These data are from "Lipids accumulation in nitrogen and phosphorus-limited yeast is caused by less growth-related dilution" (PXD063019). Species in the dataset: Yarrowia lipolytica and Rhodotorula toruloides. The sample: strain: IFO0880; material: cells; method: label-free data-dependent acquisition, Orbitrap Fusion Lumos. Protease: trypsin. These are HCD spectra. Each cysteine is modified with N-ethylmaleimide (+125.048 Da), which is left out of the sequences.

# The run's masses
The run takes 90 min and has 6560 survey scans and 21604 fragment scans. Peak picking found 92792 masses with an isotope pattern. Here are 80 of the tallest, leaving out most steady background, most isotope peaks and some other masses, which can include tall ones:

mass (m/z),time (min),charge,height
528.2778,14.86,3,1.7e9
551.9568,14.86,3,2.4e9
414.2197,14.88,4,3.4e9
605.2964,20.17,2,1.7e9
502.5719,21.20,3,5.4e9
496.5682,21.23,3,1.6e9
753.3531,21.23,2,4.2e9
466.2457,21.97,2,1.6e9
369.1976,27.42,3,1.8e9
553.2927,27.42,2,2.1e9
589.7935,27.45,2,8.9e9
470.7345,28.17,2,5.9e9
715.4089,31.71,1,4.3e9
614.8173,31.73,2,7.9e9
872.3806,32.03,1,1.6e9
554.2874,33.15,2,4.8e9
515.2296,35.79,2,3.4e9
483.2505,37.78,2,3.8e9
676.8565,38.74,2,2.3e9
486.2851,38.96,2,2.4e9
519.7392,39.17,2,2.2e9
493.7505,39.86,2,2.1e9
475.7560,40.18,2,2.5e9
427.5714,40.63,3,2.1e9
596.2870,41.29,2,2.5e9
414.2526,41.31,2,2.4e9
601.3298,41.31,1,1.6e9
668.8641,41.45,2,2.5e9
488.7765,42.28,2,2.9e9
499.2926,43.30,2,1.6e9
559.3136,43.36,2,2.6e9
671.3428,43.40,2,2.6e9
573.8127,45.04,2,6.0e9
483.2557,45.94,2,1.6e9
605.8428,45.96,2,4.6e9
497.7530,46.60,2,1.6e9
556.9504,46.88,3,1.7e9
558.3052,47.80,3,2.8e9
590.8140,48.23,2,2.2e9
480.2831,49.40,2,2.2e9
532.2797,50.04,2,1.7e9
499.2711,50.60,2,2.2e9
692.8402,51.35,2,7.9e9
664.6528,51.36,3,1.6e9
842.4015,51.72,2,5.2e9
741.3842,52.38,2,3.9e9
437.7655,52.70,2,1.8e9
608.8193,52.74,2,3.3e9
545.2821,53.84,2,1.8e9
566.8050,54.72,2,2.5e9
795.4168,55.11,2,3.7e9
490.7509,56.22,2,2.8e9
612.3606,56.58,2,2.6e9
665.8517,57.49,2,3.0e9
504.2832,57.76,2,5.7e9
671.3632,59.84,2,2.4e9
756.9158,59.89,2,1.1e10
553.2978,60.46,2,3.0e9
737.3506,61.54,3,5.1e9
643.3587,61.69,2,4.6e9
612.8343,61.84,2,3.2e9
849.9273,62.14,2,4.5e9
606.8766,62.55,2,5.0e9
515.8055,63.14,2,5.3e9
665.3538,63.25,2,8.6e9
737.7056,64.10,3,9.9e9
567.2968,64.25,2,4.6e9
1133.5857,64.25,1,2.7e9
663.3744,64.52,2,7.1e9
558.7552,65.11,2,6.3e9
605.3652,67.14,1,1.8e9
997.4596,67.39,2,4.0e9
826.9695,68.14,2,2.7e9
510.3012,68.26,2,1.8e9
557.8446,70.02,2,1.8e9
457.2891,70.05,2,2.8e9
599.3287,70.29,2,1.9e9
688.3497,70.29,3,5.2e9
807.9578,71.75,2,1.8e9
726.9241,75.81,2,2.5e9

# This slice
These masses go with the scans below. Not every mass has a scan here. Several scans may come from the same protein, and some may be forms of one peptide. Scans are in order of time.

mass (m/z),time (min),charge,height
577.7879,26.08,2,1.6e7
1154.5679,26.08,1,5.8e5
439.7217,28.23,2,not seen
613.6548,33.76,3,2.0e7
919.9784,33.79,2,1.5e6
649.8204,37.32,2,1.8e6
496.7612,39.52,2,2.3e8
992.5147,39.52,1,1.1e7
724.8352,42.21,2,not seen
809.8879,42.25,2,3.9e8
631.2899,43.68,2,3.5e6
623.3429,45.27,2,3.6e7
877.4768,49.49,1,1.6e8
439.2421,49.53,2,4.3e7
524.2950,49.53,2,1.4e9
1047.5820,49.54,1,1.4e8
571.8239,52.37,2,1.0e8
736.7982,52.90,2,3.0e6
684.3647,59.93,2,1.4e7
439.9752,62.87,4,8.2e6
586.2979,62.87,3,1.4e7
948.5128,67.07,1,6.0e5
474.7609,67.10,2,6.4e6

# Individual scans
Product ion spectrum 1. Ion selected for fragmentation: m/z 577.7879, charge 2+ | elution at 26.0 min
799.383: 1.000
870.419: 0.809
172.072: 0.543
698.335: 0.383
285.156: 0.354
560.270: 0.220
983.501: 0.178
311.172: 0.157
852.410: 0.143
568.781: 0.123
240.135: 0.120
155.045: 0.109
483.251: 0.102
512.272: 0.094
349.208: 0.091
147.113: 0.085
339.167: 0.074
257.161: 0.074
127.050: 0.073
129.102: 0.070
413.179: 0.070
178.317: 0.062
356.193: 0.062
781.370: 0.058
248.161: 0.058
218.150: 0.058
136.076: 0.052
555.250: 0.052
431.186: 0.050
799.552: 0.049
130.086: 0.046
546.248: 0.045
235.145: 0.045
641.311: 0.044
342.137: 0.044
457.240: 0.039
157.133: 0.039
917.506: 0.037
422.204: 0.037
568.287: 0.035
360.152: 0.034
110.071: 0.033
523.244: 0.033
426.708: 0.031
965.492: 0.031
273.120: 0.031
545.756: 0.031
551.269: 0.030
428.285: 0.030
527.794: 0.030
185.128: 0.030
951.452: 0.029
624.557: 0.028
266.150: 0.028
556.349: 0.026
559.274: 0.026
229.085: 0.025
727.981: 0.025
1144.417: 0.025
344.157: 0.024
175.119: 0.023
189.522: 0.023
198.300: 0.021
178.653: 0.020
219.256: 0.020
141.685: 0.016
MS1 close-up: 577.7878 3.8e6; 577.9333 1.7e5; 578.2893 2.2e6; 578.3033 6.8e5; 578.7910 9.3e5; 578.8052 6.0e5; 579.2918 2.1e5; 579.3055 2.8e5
Best match: GNLATGEYTTK
Estimated probability: 0.99
Peak annotations:
129.102	y1-H2O
130.086	y1-NH3
136.076	Imm-Y
147.113	y1
155.045	b2-NH3
157.133	int. LA-CO
172.072	b2
185.128	int. LA
248.161	y2
257.161	a3
285.156	b3
339.167	b4-NH3
349.208	y3
356.193	b4
426.708	y8-H2O 2+
457.240	b5
483.251	y9-H2O 2+
512.272	y4
568.781	p-H2O 2+
641.311	y5
698.335	y6
781.370	y7-H2O
799.383	y7
852.410	y8-H2O
870.419	y8
965.492	y9-H2O
983.501	y9

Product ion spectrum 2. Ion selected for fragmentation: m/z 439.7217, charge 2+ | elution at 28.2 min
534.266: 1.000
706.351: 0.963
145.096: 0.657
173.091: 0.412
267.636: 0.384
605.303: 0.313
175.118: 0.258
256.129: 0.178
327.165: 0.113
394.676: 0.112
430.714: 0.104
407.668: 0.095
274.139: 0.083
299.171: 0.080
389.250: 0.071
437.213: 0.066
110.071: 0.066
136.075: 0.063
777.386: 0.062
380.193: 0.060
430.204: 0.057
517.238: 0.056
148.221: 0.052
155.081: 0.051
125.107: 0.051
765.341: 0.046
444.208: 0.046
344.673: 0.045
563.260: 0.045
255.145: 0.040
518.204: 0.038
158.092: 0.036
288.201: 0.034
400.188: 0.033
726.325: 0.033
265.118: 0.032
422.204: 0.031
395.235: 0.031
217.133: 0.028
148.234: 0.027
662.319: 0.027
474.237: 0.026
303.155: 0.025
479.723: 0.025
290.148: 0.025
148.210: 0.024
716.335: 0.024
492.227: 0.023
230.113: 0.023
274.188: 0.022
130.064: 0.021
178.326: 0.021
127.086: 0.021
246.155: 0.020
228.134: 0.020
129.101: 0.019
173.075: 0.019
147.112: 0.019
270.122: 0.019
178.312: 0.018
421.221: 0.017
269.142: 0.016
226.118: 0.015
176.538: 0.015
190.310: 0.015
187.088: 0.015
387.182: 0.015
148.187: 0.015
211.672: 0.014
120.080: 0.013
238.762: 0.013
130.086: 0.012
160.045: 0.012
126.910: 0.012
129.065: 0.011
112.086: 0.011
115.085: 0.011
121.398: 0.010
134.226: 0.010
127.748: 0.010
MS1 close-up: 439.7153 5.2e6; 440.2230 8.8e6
Best match: TATAPFDR
Estimated probability: 0.98
Peak annotations:
112.086	Imm-R-NH3
120.080	Imm-F
145.096	a2
155.081	b2-H2O
158.092	y1-NH3
173.091	b2
175.118	y1
256.129	b3-H2O
267.636	y4 2+
274.139	b3
290.148	y2
303.155	y5 2+
327.165	b4-H2O
344.673	y6-H2O 2+
380.193	y7-H2O 2+
430.714	p-H2O 2+
437.213	y3
517.238	y4-NH3
534.266	y4
605.303	y5
706.351	y6
777.386	y7

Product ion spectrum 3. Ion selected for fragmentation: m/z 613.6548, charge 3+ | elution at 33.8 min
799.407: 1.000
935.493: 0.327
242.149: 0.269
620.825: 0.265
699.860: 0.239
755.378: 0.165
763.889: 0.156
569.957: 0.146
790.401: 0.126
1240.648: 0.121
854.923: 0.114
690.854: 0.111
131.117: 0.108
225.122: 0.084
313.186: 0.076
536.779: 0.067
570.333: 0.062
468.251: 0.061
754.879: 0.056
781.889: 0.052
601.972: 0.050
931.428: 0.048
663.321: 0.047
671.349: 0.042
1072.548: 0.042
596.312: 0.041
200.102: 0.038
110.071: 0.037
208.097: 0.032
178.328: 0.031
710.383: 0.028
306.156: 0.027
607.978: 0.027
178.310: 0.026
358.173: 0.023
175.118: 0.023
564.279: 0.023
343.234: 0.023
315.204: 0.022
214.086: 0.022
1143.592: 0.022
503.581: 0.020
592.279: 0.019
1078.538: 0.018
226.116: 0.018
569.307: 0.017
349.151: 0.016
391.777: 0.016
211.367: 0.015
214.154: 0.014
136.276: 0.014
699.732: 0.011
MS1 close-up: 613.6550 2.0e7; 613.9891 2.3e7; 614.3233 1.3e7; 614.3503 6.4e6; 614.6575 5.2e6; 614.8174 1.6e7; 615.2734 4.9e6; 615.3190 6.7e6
Best match: LQAQGTPAHPQTYTGIR
Estimated probability: 0.99
Peak annotations:
110.071	Imm-H
175.118	y1
200.102	int. QA
214.154	a2
225.122	b2-NH3
226.116	int. PQ
242.149	b2
306.156	int. PAH
313.186	b3
358.173	int. AQGT
468.251	y8 2+
536.779	y9 2+
607.978	p-NH3 3+
620.825	y11 2+
671.349	y12 2+
690.854	y13-H2O 2+
699.860	y13 2+
710.383	y6
754.879	y14-H2O 2+
755.378	y14-NH3 2+
763.889	y14 2+
790.401	y15-H2O 2+
799.407	y15 2+
854.923	y16-NH3 2+
935.493	y8
1072.548	y9
1143.592	y10
1240.648	y11

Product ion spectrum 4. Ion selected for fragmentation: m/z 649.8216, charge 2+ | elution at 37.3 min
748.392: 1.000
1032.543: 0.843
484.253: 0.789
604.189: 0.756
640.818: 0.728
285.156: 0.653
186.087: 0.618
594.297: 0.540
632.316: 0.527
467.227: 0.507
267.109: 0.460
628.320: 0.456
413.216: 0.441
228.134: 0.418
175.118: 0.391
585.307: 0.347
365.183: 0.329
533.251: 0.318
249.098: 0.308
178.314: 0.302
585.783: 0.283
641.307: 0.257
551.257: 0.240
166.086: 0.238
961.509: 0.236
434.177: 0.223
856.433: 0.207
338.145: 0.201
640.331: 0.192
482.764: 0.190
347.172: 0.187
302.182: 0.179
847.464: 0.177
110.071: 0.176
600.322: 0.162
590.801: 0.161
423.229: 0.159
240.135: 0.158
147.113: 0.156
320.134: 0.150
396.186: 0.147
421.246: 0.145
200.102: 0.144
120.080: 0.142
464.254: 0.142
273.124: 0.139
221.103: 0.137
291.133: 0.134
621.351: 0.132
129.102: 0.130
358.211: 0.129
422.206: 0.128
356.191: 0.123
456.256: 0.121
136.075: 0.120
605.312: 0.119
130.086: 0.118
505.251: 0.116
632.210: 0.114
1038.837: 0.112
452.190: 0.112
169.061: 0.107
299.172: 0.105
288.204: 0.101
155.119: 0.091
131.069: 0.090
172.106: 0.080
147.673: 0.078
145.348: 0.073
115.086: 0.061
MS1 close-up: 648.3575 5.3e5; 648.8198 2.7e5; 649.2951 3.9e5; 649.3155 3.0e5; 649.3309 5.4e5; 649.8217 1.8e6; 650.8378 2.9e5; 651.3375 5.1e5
Best match: EHANVPVEFEK
Estimated probability: 0.99
Peak annotations:
110.071	Imm-H
120.080	Imm-F
129.102	y1-H2O
130.086	y1-NH3
147.113	y1
249.098	b2-H2O
267.109	b2
285.156	int. ANV
320.134	b3-H2O
338.145	b3
365.183	b7-H2O 2+
423.229	y3
434.177	b4-H2O
452.190	b4
533.251	b5-H2O
551.257	b5
585.307	y10 2+
640.818	p-H2O 2+
641.307	p-NH3 2+
748.392	y6
847.464	y7
961.509	y8
1032.543	y9

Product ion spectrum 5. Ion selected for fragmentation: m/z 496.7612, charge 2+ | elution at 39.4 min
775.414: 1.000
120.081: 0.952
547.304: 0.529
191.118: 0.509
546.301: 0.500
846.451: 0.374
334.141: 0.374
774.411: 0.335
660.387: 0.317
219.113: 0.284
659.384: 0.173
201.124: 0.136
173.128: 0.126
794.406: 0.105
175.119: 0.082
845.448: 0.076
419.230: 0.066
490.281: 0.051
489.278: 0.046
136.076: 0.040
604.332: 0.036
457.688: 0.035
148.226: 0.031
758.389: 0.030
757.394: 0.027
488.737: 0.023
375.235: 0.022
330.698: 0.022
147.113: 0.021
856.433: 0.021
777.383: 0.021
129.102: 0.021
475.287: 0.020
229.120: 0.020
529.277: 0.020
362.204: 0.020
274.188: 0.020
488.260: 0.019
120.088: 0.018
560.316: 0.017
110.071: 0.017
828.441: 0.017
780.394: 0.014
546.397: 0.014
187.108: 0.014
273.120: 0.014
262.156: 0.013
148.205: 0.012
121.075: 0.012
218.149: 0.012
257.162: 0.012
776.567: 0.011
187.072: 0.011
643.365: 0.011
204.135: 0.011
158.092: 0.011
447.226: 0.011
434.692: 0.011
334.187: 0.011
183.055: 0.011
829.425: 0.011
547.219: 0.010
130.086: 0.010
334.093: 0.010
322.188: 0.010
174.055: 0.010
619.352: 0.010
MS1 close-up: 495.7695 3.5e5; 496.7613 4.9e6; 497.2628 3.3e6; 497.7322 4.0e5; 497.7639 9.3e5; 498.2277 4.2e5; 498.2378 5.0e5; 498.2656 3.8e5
Best match: FADIGNTVR
Estimated probability: 0.99
Peak annotations:
120.081	Imm-F
158.092	y1-NH3
173.128	int. TV-CO
175.119	y1
187.072	int. AD
191.118	a2
201.124	int. TV
219.113	b2
229.120	int. DI
257.162	y2-NH3
273.120	int. GNT
274.188	y2
334.141	b3
375.235	y3
419.230	a4
447.226	b4
489.278	y4
529.277	y5-NH3
546.301	y5
659.384	y6
774.411	y7
845.448	y8

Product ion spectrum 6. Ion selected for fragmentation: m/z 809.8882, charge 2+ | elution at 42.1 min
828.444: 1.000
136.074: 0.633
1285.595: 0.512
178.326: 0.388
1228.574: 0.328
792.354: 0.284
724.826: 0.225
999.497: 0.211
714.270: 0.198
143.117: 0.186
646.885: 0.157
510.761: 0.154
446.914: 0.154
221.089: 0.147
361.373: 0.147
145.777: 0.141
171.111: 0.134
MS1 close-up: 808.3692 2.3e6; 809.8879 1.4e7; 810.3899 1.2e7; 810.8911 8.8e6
Best match: GIYGGGDGNPNEEIVK
Estimated probability: 0.90
Peak annotations:
136.074	Imm-Y
143.117	a2
171.111	b2
221.089	int. YG
724.826	y14 2+
828.444	y7
999.497	y9
1228.574	y12
1285.595	y13

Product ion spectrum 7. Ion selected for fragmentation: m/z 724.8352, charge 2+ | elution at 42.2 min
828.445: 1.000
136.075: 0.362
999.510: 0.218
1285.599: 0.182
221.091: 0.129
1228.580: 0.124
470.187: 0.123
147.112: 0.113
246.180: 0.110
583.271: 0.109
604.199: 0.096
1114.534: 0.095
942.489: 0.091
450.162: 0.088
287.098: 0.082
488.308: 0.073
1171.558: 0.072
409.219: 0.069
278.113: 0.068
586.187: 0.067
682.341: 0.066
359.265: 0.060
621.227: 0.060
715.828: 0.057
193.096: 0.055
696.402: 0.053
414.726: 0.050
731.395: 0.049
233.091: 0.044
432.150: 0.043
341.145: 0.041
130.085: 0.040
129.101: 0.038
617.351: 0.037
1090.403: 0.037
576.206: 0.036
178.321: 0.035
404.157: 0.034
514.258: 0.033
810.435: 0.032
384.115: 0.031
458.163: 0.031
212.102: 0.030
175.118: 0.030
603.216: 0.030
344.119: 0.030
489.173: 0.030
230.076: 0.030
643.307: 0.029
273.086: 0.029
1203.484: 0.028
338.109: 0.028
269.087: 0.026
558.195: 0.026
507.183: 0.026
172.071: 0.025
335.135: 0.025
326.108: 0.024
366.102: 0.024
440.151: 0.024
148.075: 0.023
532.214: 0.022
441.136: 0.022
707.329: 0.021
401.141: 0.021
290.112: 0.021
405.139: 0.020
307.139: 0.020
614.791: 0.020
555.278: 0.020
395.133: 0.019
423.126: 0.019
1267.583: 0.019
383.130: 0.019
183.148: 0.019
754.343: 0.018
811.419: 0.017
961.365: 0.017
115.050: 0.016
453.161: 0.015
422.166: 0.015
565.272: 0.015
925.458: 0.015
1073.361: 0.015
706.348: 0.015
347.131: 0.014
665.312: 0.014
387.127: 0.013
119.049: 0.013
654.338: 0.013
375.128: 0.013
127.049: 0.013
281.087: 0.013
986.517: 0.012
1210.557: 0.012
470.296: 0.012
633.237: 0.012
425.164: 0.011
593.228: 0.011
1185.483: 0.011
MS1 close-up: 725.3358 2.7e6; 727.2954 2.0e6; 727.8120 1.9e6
Relative to scan 6, the neutral mass is about 170.11 Da lighter. The peaks in common include scan 6's y7, y9, y12 and y13.
Best match: YGGGDGNPNEEIVK
Estimated probability: 0.99
Peak annotations:
115.050	int. GG
129.101	y1-H2O
130.085	y1-NH3
136.075	Imm-Y
147.112	y1
172.071	int. GN
193.096	a2
212.102	int. NP
221.091	b2
230.076	int. GGD
246.180	y2
278.113	b3
287.098	int. DGN
307.139	a4
335.135	b4
341.145	int. PNE
344.119	int. GDGN
359.265	y3
414.726	y7 2+
422.166	a5
432.150	b5-H2O
450.162	b5
470.187	int. PNEE
470.296	y4-H2O
488.308	y4
489.173	b6-H2O
507.183	b6
583.271	int. PNEEI
593.228	a7
603.216	b7-H2O
604.199	b7-NH3
614.791	y12 2+
617.351	y5
621.227	b7
643.307	y13 2+
682.341	int. PNEEIV
715.828	p-H2O 2+
731.395	y6
810.435	y7-H2O
811.419	y7-NH3
828.445	y7
925.458	y8-NH3
942.489	y8
961.365	b10
999.510	y9
1090.403	b11
1114.534	y10
1171.558	y11
1185.483	b12-H2O
1203.484	b12
1210.557	y12-H2O
1228.580	y12
1267.583	y13-H2O
1285.599	y13

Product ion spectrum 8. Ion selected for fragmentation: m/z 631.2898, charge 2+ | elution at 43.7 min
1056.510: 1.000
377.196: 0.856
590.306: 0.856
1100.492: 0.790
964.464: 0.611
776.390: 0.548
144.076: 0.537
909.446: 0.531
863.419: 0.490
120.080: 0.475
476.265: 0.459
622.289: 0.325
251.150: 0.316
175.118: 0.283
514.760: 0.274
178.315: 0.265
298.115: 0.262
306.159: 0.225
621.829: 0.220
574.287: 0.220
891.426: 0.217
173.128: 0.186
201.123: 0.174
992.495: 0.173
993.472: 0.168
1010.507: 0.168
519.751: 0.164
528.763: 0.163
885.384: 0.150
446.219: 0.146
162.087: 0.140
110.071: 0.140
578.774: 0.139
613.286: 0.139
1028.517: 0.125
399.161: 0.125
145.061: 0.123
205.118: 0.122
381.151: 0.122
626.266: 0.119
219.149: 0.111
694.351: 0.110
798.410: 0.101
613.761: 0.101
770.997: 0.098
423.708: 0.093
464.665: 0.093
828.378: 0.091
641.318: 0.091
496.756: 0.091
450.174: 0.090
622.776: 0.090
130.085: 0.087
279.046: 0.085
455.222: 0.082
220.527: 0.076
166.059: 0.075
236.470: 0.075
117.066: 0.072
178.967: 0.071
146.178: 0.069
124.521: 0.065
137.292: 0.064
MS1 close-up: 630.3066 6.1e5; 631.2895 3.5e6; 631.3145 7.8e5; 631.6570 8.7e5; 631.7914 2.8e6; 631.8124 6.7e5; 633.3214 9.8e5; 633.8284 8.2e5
Best match: SGH(+15.99)TSWNVAMR
Estimated probability: 0.90
Peak annotations:
110.071	Imm-H
117.066	a2
145.061	b2
175.118	y1
298.115	b3
306.159	y2
377.196	y3
381.151	b4-H2O
399.161	b4
476.265	y4
578.774	y10-H2O 2+
590.306	y5
622.289	p-H2O 2+
622.776	p-NH3 2+
776.390	y6
863.419	y7
885.384	b8
964.464	y8
1100.492	y9-NH3

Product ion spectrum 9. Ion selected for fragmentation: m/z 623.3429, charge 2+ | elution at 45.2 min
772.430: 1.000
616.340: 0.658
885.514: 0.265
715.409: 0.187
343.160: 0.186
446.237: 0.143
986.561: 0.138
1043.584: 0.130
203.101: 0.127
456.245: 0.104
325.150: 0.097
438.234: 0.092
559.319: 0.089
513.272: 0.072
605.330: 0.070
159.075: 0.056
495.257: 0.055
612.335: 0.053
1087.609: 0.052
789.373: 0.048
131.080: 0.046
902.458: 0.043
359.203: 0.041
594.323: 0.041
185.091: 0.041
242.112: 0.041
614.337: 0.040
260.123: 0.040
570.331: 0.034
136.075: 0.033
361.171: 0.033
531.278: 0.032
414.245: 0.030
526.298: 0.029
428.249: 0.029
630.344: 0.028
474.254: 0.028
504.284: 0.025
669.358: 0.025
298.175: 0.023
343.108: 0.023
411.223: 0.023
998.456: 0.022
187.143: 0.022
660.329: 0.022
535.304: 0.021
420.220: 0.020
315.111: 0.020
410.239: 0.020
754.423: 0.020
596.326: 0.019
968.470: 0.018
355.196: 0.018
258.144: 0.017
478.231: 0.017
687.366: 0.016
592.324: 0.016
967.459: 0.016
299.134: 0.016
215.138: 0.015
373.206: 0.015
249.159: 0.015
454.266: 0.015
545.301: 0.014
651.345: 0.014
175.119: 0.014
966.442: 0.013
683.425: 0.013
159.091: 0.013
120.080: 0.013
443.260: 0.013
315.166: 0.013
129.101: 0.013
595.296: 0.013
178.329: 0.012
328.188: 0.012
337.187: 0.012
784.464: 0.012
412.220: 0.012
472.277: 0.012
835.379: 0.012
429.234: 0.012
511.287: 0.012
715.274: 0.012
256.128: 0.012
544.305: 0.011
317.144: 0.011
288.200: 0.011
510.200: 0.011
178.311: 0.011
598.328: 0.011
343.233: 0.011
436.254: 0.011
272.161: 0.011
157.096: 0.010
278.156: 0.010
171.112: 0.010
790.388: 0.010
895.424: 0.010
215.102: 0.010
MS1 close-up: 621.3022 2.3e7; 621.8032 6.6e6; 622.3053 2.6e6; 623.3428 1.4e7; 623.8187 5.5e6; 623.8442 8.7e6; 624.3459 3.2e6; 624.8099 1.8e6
Best match: SATTLGVGISRPS
Estimated probability: 0.99
Peak annotations:
129.101	int. GV-CO
131.080	a2
157.096	int. GV
159.075	b2
171.112	int. LG
185.091	y2-H2O
187.143	int. TL-CO
203.101	y2
215.138	int. TL
242.112	b3-H2O
258.144	int. GIS
260.123	b3
272.161	int. TLG
343.160	b4-H2O
359.203	y3
361.171	b4
373.206	int. TTLG
414.245	int. GISR
443.260	y9 2+
446.237	y4
456.245	b5-H2O
474.254	b5
531.278	b6
535.304	y11-H2O 2+
544.305	y11 2+
559.319	y5
598.328	y6-H2O
612.335	b7-H2O
614.337	p-H2O 2+
616.340	y6
630.344	b7
669.358	b8-H2O
687.366	b8
715.409	y7
754.423	y8-H2O
772.430	y8
885.514	y9
986.561	y10
1043.584	b11
1087.609	y11

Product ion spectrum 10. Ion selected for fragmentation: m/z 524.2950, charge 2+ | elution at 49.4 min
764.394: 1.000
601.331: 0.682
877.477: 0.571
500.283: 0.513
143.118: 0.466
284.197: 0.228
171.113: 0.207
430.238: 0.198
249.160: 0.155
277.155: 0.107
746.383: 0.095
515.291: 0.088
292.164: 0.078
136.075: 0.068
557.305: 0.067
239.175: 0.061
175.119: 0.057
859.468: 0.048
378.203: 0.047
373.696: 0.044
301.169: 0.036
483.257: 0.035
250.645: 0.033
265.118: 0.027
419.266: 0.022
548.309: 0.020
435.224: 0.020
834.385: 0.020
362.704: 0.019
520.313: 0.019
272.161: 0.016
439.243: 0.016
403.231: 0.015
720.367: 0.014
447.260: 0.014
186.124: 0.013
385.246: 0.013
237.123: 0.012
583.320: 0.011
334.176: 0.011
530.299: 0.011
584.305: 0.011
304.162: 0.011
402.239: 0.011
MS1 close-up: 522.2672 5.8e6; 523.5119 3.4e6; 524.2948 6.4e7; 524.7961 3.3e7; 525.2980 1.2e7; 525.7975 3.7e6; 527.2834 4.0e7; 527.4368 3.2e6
Best match: GILYTPVER
Estimated probability: 0.99
Peak annotations:
136.075	Imm-Y
143.118	a2
171.113	b2
175.119	y1
237.123	int. YT-CO
249.160	int. LY-CO
250.645	y4 2+
265.118	int. YT
277.155	int. LY
284.197	b3
292.164	y5-H2O 2+
301.169	y5 2+
304.162	y2
373.696	y6-H2O 2+
378.203	int. LYT
403.231	y3
419.266	a4
430.238	y7-H2O 2+
439.243	y7 2+
447.260	b4
483.257	y4-NH3
500.283	y4
515.291	p-H2O 2+
520.313	a5
530.299	b5-H2O
548.309	b5
583.320	y5-H2O
584.305	y5-NH3
601.331	y5
746.383	y6-H2O
764.394	y6
859.468	y7-H2O
877.477	y7

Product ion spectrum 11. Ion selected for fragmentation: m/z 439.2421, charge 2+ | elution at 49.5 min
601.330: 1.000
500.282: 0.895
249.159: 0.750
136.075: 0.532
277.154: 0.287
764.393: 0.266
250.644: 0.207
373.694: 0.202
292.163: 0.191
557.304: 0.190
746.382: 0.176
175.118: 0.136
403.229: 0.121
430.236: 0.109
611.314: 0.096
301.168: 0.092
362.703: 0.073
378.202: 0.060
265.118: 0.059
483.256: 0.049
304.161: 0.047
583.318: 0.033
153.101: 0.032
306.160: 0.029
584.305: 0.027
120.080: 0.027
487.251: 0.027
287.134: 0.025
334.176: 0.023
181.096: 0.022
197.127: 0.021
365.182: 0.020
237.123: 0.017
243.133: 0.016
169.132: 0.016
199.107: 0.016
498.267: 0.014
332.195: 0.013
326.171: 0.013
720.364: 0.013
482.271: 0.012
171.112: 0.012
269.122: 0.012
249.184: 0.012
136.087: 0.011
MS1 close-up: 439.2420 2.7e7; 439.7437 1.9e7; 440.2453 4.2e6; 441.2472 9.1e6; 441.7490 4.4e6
Against scan 10, the neutral mass is about 170.11 Da lighter. The two peak together, so the shorter may have broken off the longer in the ion source. Shared peaks include that scan's y1, y2, y3, y4, y4 2+, y5, y5 2+ and y6. Moved by the same mass: scan 10's b4 to 277.154 (b2 here), b5 to 378.202 (b3 here).
Best match: LYTPVER
Estimated probability: 0.99
Peak annotations:
136.075	Imm-Y
169.132	int. PV-CO
171.112	int. TP-CO
175.118	y1
181.096	int. TP-H2O
197.127	int. PV
199.107	int. TP
237.123	int. YT-CO
249.159	a2
250.644	y4 2+
265.118	int. YT
277.154	b2
287.134	y2-NH3
292.163	y5-H2O 2+
301.168	y5 2+
304.161	y2
326.171	int. PVE
373.694	y6-H2O 2+
378.202	b3
403.229	y3
430.236	p-H2O 2+
482.271	y4-H2O
483.256	y4-NH3
500.282	y4
583.318	y5-H2O
584.305	y5-NH3
601.330	y5
746.382	y6-H2O
764.393	y6

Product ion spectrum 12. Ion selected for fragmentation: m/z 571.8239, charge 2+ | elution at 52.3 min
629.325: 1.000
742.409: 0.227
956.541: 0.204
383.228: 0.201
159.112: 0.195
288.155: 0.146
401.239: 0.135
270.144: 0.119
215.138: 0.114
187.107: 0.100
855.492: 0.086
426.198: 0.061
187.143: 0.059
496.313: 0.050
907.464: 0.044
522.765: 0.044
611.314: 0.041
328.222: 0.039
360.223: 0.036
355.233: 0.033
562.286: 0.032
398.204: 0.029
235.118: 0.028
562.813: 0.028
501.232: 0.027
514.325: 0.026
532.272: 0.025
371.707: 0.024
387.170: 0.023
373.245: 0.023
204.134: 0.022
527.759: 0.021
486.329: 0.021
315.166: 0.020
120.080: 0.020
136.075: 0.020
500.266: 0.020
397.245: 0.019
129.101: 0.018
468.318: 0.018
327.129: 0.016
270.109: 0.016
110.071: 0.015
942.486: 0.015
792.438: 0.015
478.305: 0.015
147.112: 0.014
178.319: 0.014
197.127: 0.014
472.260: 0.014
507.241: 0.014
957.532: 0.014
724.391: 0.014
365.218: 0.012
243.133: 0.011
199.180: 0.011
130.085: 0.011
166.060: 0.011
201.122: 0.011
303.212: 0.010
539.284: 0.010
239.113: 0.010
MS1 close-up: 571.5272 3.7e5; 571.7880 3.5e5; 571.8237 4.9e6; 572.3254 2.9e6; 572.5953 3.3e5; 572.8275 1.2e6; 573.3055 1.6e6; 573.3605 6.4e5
Best match: SVTLIPGDGVGK
Estimated probability: 0.99
Peak annotations:
129.101	y1-H2O
130.085	y1-NH3
147.112	y1
159.112	a2
187.107	b2
187.143	int. TL-CO
197.127	int. TL-H2O
201.122	int. VT
204.134	y2
215.138	int. TL
270.109	int. PGD
270.144	b3-H2O
288.155	b3
315.166	y7 2+
327.129	int. PGDG
328.222	int. TLI
360.223	y4
371.707	y8 2+
373.245	a4
383.228	b4-H2O
401.239	b4
426.198	int. PGDGV
486.329	a5
496.313	b5-H2O
514.325	b5
532.272	y6
562.813	p-H2O 2+
611.314	y7-H2O
629.325	y7
724.391	y8-H2O
742.409	y8
855.492	y9
956.541	y10

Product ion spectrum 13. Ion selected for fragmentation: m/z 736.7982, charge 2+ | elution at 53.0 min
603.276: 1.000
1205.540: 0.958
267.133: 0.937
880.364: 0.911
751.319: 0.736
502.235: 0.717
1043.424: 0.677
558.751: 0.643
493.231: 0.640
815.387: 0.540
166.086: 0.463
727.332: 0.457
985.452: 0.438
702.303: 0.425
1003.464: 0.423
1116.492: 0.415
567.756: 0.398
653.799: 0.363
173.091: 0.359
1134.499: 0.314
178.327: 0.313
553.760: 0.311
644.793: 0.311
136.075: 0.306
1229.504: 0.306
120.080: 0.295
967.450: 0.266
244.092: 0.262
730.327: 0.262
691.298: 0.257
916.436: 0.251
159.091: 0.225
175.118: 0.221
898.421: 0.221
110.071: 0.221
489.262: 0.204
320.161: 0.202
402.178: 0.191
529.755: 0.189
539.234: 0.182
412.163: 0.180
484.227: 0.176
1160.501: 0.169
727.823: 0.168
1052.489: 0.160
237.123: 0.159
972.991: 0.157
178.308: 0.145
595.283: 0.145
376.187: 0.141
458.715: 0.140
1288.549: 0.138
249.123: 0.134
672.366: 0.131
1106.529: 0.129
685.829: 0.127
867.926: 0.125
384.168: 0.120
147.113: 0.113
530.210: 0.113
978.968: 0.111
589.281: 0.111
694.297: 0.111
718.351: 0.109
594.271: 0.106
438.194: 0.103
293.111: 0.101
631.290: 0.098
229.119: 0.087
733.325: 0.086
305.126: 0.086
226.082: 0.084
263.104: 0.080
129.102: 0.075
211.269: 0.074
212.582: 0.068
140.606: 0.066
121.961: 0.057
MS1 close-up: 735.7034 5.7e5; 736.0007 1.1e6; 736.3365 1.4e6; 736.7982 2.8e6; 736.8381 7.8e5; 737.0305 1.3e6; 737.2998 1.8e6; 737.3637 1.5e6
Best match: ENWYEGCYQR
Estimated probability: 0.95
Peak annotations:
136.075	Imm-Y
159.091	Imm-W
175.118	y1
226.082	b2-H2O
244.092	b2
402.178	a3
412.163	b3-H2O
694.297	y4
751.319	y5
880.364	y6
1043.424	y7
1229.504	y8

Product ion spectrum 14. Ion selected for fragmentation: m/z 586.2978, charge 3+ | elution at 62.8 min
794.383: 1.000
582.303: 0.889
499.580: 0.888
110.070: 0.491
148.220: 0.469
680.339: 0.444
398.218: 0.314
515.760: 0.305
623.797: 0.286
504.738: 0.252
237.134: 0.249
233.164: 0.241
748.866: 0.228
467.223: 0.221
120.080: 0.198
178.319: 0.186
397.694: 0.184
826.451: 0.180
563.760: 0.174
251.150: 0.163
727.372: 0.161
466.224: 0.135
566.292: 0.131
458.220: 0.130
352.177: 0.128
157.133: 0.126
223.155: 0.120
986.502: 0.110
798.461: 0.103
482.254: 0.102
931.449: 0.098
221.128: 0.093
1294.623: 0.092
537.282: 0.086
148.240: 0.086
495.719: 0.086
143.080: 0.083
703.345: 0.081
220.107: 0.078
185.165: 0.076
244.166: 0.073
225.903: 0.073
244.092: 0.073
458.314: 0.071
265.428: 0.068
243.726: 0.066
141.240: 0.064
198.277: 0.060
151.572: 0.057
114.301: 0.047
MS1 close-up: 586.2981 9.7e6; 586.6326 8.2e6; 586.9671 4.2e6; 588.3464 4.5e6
Best match: FIHITDVHPDPFYR
Estimated probability: 0.99
Peak annotations:
110.070	Imm-H
120.080	Imm-F
223.155	int. IH-CO
233.164	a2
237.134	int. VH
251.150	int. IH
397.694	y6 2+
398.218	b3
466.224	y7 2+
467.223	int. HITD
482.254	b8 2+
499.580	y12 3+
515.760	y8 2+
582.303	y4
623.797	y10 2+
680.339	y11 2+
727.372	b6
748.866	y12 2+
794.383	y6
826.451	b7
931.449	y7

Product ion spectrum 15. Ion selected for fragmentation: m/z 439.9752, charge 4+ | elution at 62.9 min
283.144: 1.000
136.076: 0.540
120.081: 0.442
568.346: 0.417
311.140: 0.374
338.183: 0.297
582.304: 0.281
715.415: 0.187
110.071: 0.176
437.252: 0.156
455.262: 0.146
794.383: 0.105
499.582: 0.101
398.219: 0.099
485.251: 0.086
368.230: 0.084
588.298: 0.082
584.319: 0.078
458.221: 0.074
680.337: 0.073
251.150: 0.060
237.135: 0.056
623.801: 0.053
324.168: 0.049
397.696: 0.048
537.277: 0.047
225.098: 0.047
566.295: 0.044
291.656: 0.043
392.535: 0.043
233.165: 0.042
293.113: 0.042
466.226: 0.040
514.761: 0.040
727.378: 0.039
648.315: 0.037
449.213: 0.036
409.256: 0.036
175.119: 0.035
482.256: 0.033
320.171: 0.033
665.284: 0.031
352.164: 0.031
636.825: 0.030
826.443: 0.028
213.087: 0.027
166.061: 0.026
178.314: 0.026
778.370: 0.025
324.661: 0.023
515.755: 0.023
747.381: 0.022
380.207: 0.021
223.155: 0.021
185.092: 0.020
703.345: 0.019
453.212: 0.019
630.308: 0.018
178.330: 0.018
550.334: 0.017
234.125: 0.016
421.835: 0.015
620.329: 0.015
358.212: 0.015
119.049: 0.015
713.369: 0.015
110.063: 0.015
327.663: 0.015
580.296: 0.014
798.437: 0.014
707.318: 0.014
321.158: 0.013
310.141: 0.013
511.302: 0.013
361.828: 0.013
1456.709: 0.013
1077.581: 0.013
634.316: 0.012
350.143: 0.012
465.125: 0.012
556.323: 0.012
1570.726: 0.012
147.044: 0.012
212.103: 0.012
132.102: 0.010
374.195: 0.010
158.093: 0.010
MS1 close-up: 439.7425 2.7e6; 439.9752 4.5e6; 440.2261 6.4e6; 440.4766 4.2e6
Same neutral mass as scan 14, in a different charge state and at about the same time. Shared peaks include that scan's y4, y6, y6 2+, y7 2+, y8 2+, y10 2+, y11 2+ and y12 3+.
Best match: FIHITDVHPDPFYR
Estimated probability: 0.99
Peak annotations:
110.071	Imm-H
120.081	Imm-F
136.076	Imm-Y
158.093	y1-NH3
175.119	y1
185.092	int. PD-CO
213.087	int. PD
223.155	int. IH-CO
233.165	a2
237.135	int. VH
251.150	int. IH
283.144	y4-NH3 2+
291.656	y4 2+
310.141	int. PDP
311.140	int. FY
320.171	y2-H2O
321.158	y2-NH3
338.183	y2
352.164	int. DVH
380.207	b3-H2O
392.535	b10 3+
397.696	y6 2+
398.219	b3
449.213	int. DVHP
453.212	int. TDVH
466.226	y7 2+
482.256	b8 2+
485.251	y3
499.582	y12 3+
511.302	b4
515.755	y8 2+
537.277	y13 3+
582.304	y4
588.298	b10 2+
623.801	y10 2+
636.825	b11 2+
680.337	y11 2+
727.378	b6
794.383	y6
826.443	b7

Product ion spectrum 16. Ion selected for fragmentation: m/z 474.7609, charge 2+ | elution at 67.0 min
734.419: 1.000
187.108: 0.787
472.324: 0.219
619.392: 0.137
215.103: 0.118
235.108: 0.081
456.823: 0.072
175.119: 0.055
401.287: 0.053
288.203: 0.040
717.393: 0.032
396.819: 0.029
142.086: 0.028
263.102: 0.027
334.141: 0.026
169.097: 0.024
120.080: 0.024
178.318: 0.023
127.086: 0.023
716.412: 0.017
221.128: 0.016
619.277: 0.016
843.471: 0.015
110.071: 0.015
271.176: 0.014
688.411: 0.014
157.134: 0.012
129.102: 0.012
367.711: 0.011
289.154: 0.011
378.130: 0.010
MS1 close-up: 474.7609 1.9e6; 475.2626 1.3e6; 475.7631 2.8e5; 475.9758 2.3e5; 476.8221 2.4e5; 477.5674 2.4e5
Best match: DVDFAIIR
Estimated probability: 0.99
Peak annotations:
120.080	Imm-F
175.119	y1
187.108	a2
215.103	b2
235.108	int. DF-CO
263.102	int. DF
271.176	y2-NH3
288.203	y2
334.141	int. DFA
367.711	y6 2+
401.287	y3
472.324	y4
619.392	y5
716.412	y6-H2O
717.393	y6-NH3
734.419	y6

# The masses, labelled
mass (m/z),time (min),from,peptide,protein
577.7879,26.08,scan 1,GNLATGEYTTK,Orotidine 5'-phosphate decarboxylase (A0A0K3C9F3)
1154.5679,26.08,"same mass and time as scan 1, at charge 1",GNLATGEYTTK,Orotidine 5'-phosphate decarboxylase (A0A0K3C9F3)
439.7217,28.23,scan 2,TATAPFDR,Mitochondrial carrier domain-containing protein (A0A2T0A0P0)
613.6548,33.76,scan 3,LQAQGTPAHPQTYTGIR,Mitochondrial carrier domain-containing protein (A0A2T0A0P0)
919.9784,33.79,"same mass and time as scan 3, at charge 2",LQAQGTPAHPQTYTGIR,Mitochondrial carrier domain-containing protein (A0A2T0A0P0)
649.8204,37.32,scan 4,EHANVPVEFEK,"a variant or close relative of Isocitrate dehydrogenase [NAD] subunit 1, mitochondrial (A0A511KF91)"
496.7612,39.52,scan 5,FADIGNTVR,Orotidine 5'-phosphate decarboxylase (A0A0K3C9F3)
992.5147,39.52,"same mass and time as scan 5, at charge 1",FADIGNTVR,Orotidine 5'-phosphate decarboxylase (A0A0K3C9F3)
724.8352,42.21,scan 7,YGGGDGNPNEEIVK,Orotidine 5'-phosphate decarboxylase (A0A0K3C9F3)
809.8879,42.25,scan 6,GIYGGGDGNPNEEIVK,Orotidine 5'-phosphate decarboxylase (A0A0K3C9F3)
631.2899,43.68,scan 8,SGH(+15.99)TSWNVAMR,"Isocitrate dehydrogenase [NAD] subunit 1, mitochondrial (A0A511KF91)"
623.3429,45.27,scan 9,SATTLGVGISRPS,"Isocitrate dehydrogenase [NAD] subunit 1, mitochondrial (A0A511KF91)"
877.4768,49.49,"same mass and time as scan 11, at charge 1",LYTPVER,"Isocitrate dehydrogenase [NAD] subunit 1, mitochondrial (A0A511KF91)"
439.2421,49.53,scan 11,LYTPVER,"Isocitrate dehydrogenase [NAD] subunit 1, mitochondrial (A0A511KF91)"
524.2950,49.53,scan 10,GILYTPVER,"Isocitrate dehydrogenase [NAD] subunit 1, mitochondrial (A0A511KF91)"
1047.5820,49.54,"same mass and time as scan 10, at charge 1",GILYTPVER,"Isocitrate dehydrogenase [NAD] subunit 1, mitochondrial (A0A511KF91)"
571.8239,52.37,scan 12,SVTLIPGDGVGK,"Isocitrate dehydrogenase [NAD] subunit 1, mitochondrial (A0A511KF91)"
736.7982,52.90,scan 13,ENWYEGCYQR,BY PROTMAP: gi|472582175|gb|EMS19871.1| endopolyphosphatase [Rhodosporidium toruloides NP11] gi|647399723|emb|CDR44681.1| RHTO0S09e07624g1_1 [Rhodosporidium toruloides] (A0A0K3CMH3)
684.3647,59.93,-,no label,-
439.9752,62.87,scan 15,FIHITDVHPDPFYR,BY PROTMAP: gi|472582175|gb|EMS19871.1| endopolyphosphatase [Rhodosporidium toruloides NP11] gi|647399723|emb|CDR44681.1| RHTO0S09e07624g1_1 [Rhodosporidium toruloides] (A0A0K3CMH3)
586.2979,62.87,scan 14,FIHITDVHPDPFYR,BY PROTMAP: gi|472582175|gb|EMS19871.1| endopolyphosphatase [Rhodosporidium toruloides NP11] gi|647399723|emb|CDR44681.1| RHTO0S09e07624g1_1 [Rhodosporidium toruloides] (A0A0K3CMH3)
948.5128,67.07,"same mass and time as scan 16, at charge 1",DVDFAIIR,"Isocitrate dehydrogenase [NAD] subunit 1, mitochondrial (A0A511KF91)"
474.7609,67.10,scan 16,DVDFAIIR,"Isocitrate dehydrogenase [NAD] subunit 1, mitochondrial (A0A511KF91)"

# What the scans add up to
- Scans 1, 5, 6 and 7: 4 peptides of Orotidine 5'-phosphate decarboxylase (FGENESH: predicted gene_2.190, A0A0K3C9F3). These scans cover residues 96-104, 156-166 and 245-260 of its 279 residues.
- Scans 2 and 3: 2 peptides of Mitochondrial carrier domain-containing protein (AAT19DRAFT_9695, A0A2T0A0P0). These scans cover residues 454-461 and 683-699 of its 762 residues.
- Scans 4, 8, 9, 10, 11, 12 and 16: 7 peptides of Isocitrate dehydrogenase [NAD] subunit 1, mitochondrial (Rt10032_c07g3058, A0A511KF91) or of its close relatives.
- Scans 13, 14 and 15: 2 peptides of BY PROTMAP: gi|472582175|gb|EMS19871.1| endopolyphosphatase [Rhodosporidium toruloides NP11] gi|647399723|emb|CDR44681.1| RHTO0S09e07624g1_1 [Rhodosporidium toruloides] (FGENESH: predicted gene_11.32, A0A0K3CMH3). These scans cover residues 45-58 and 371-380 of its 716 residues.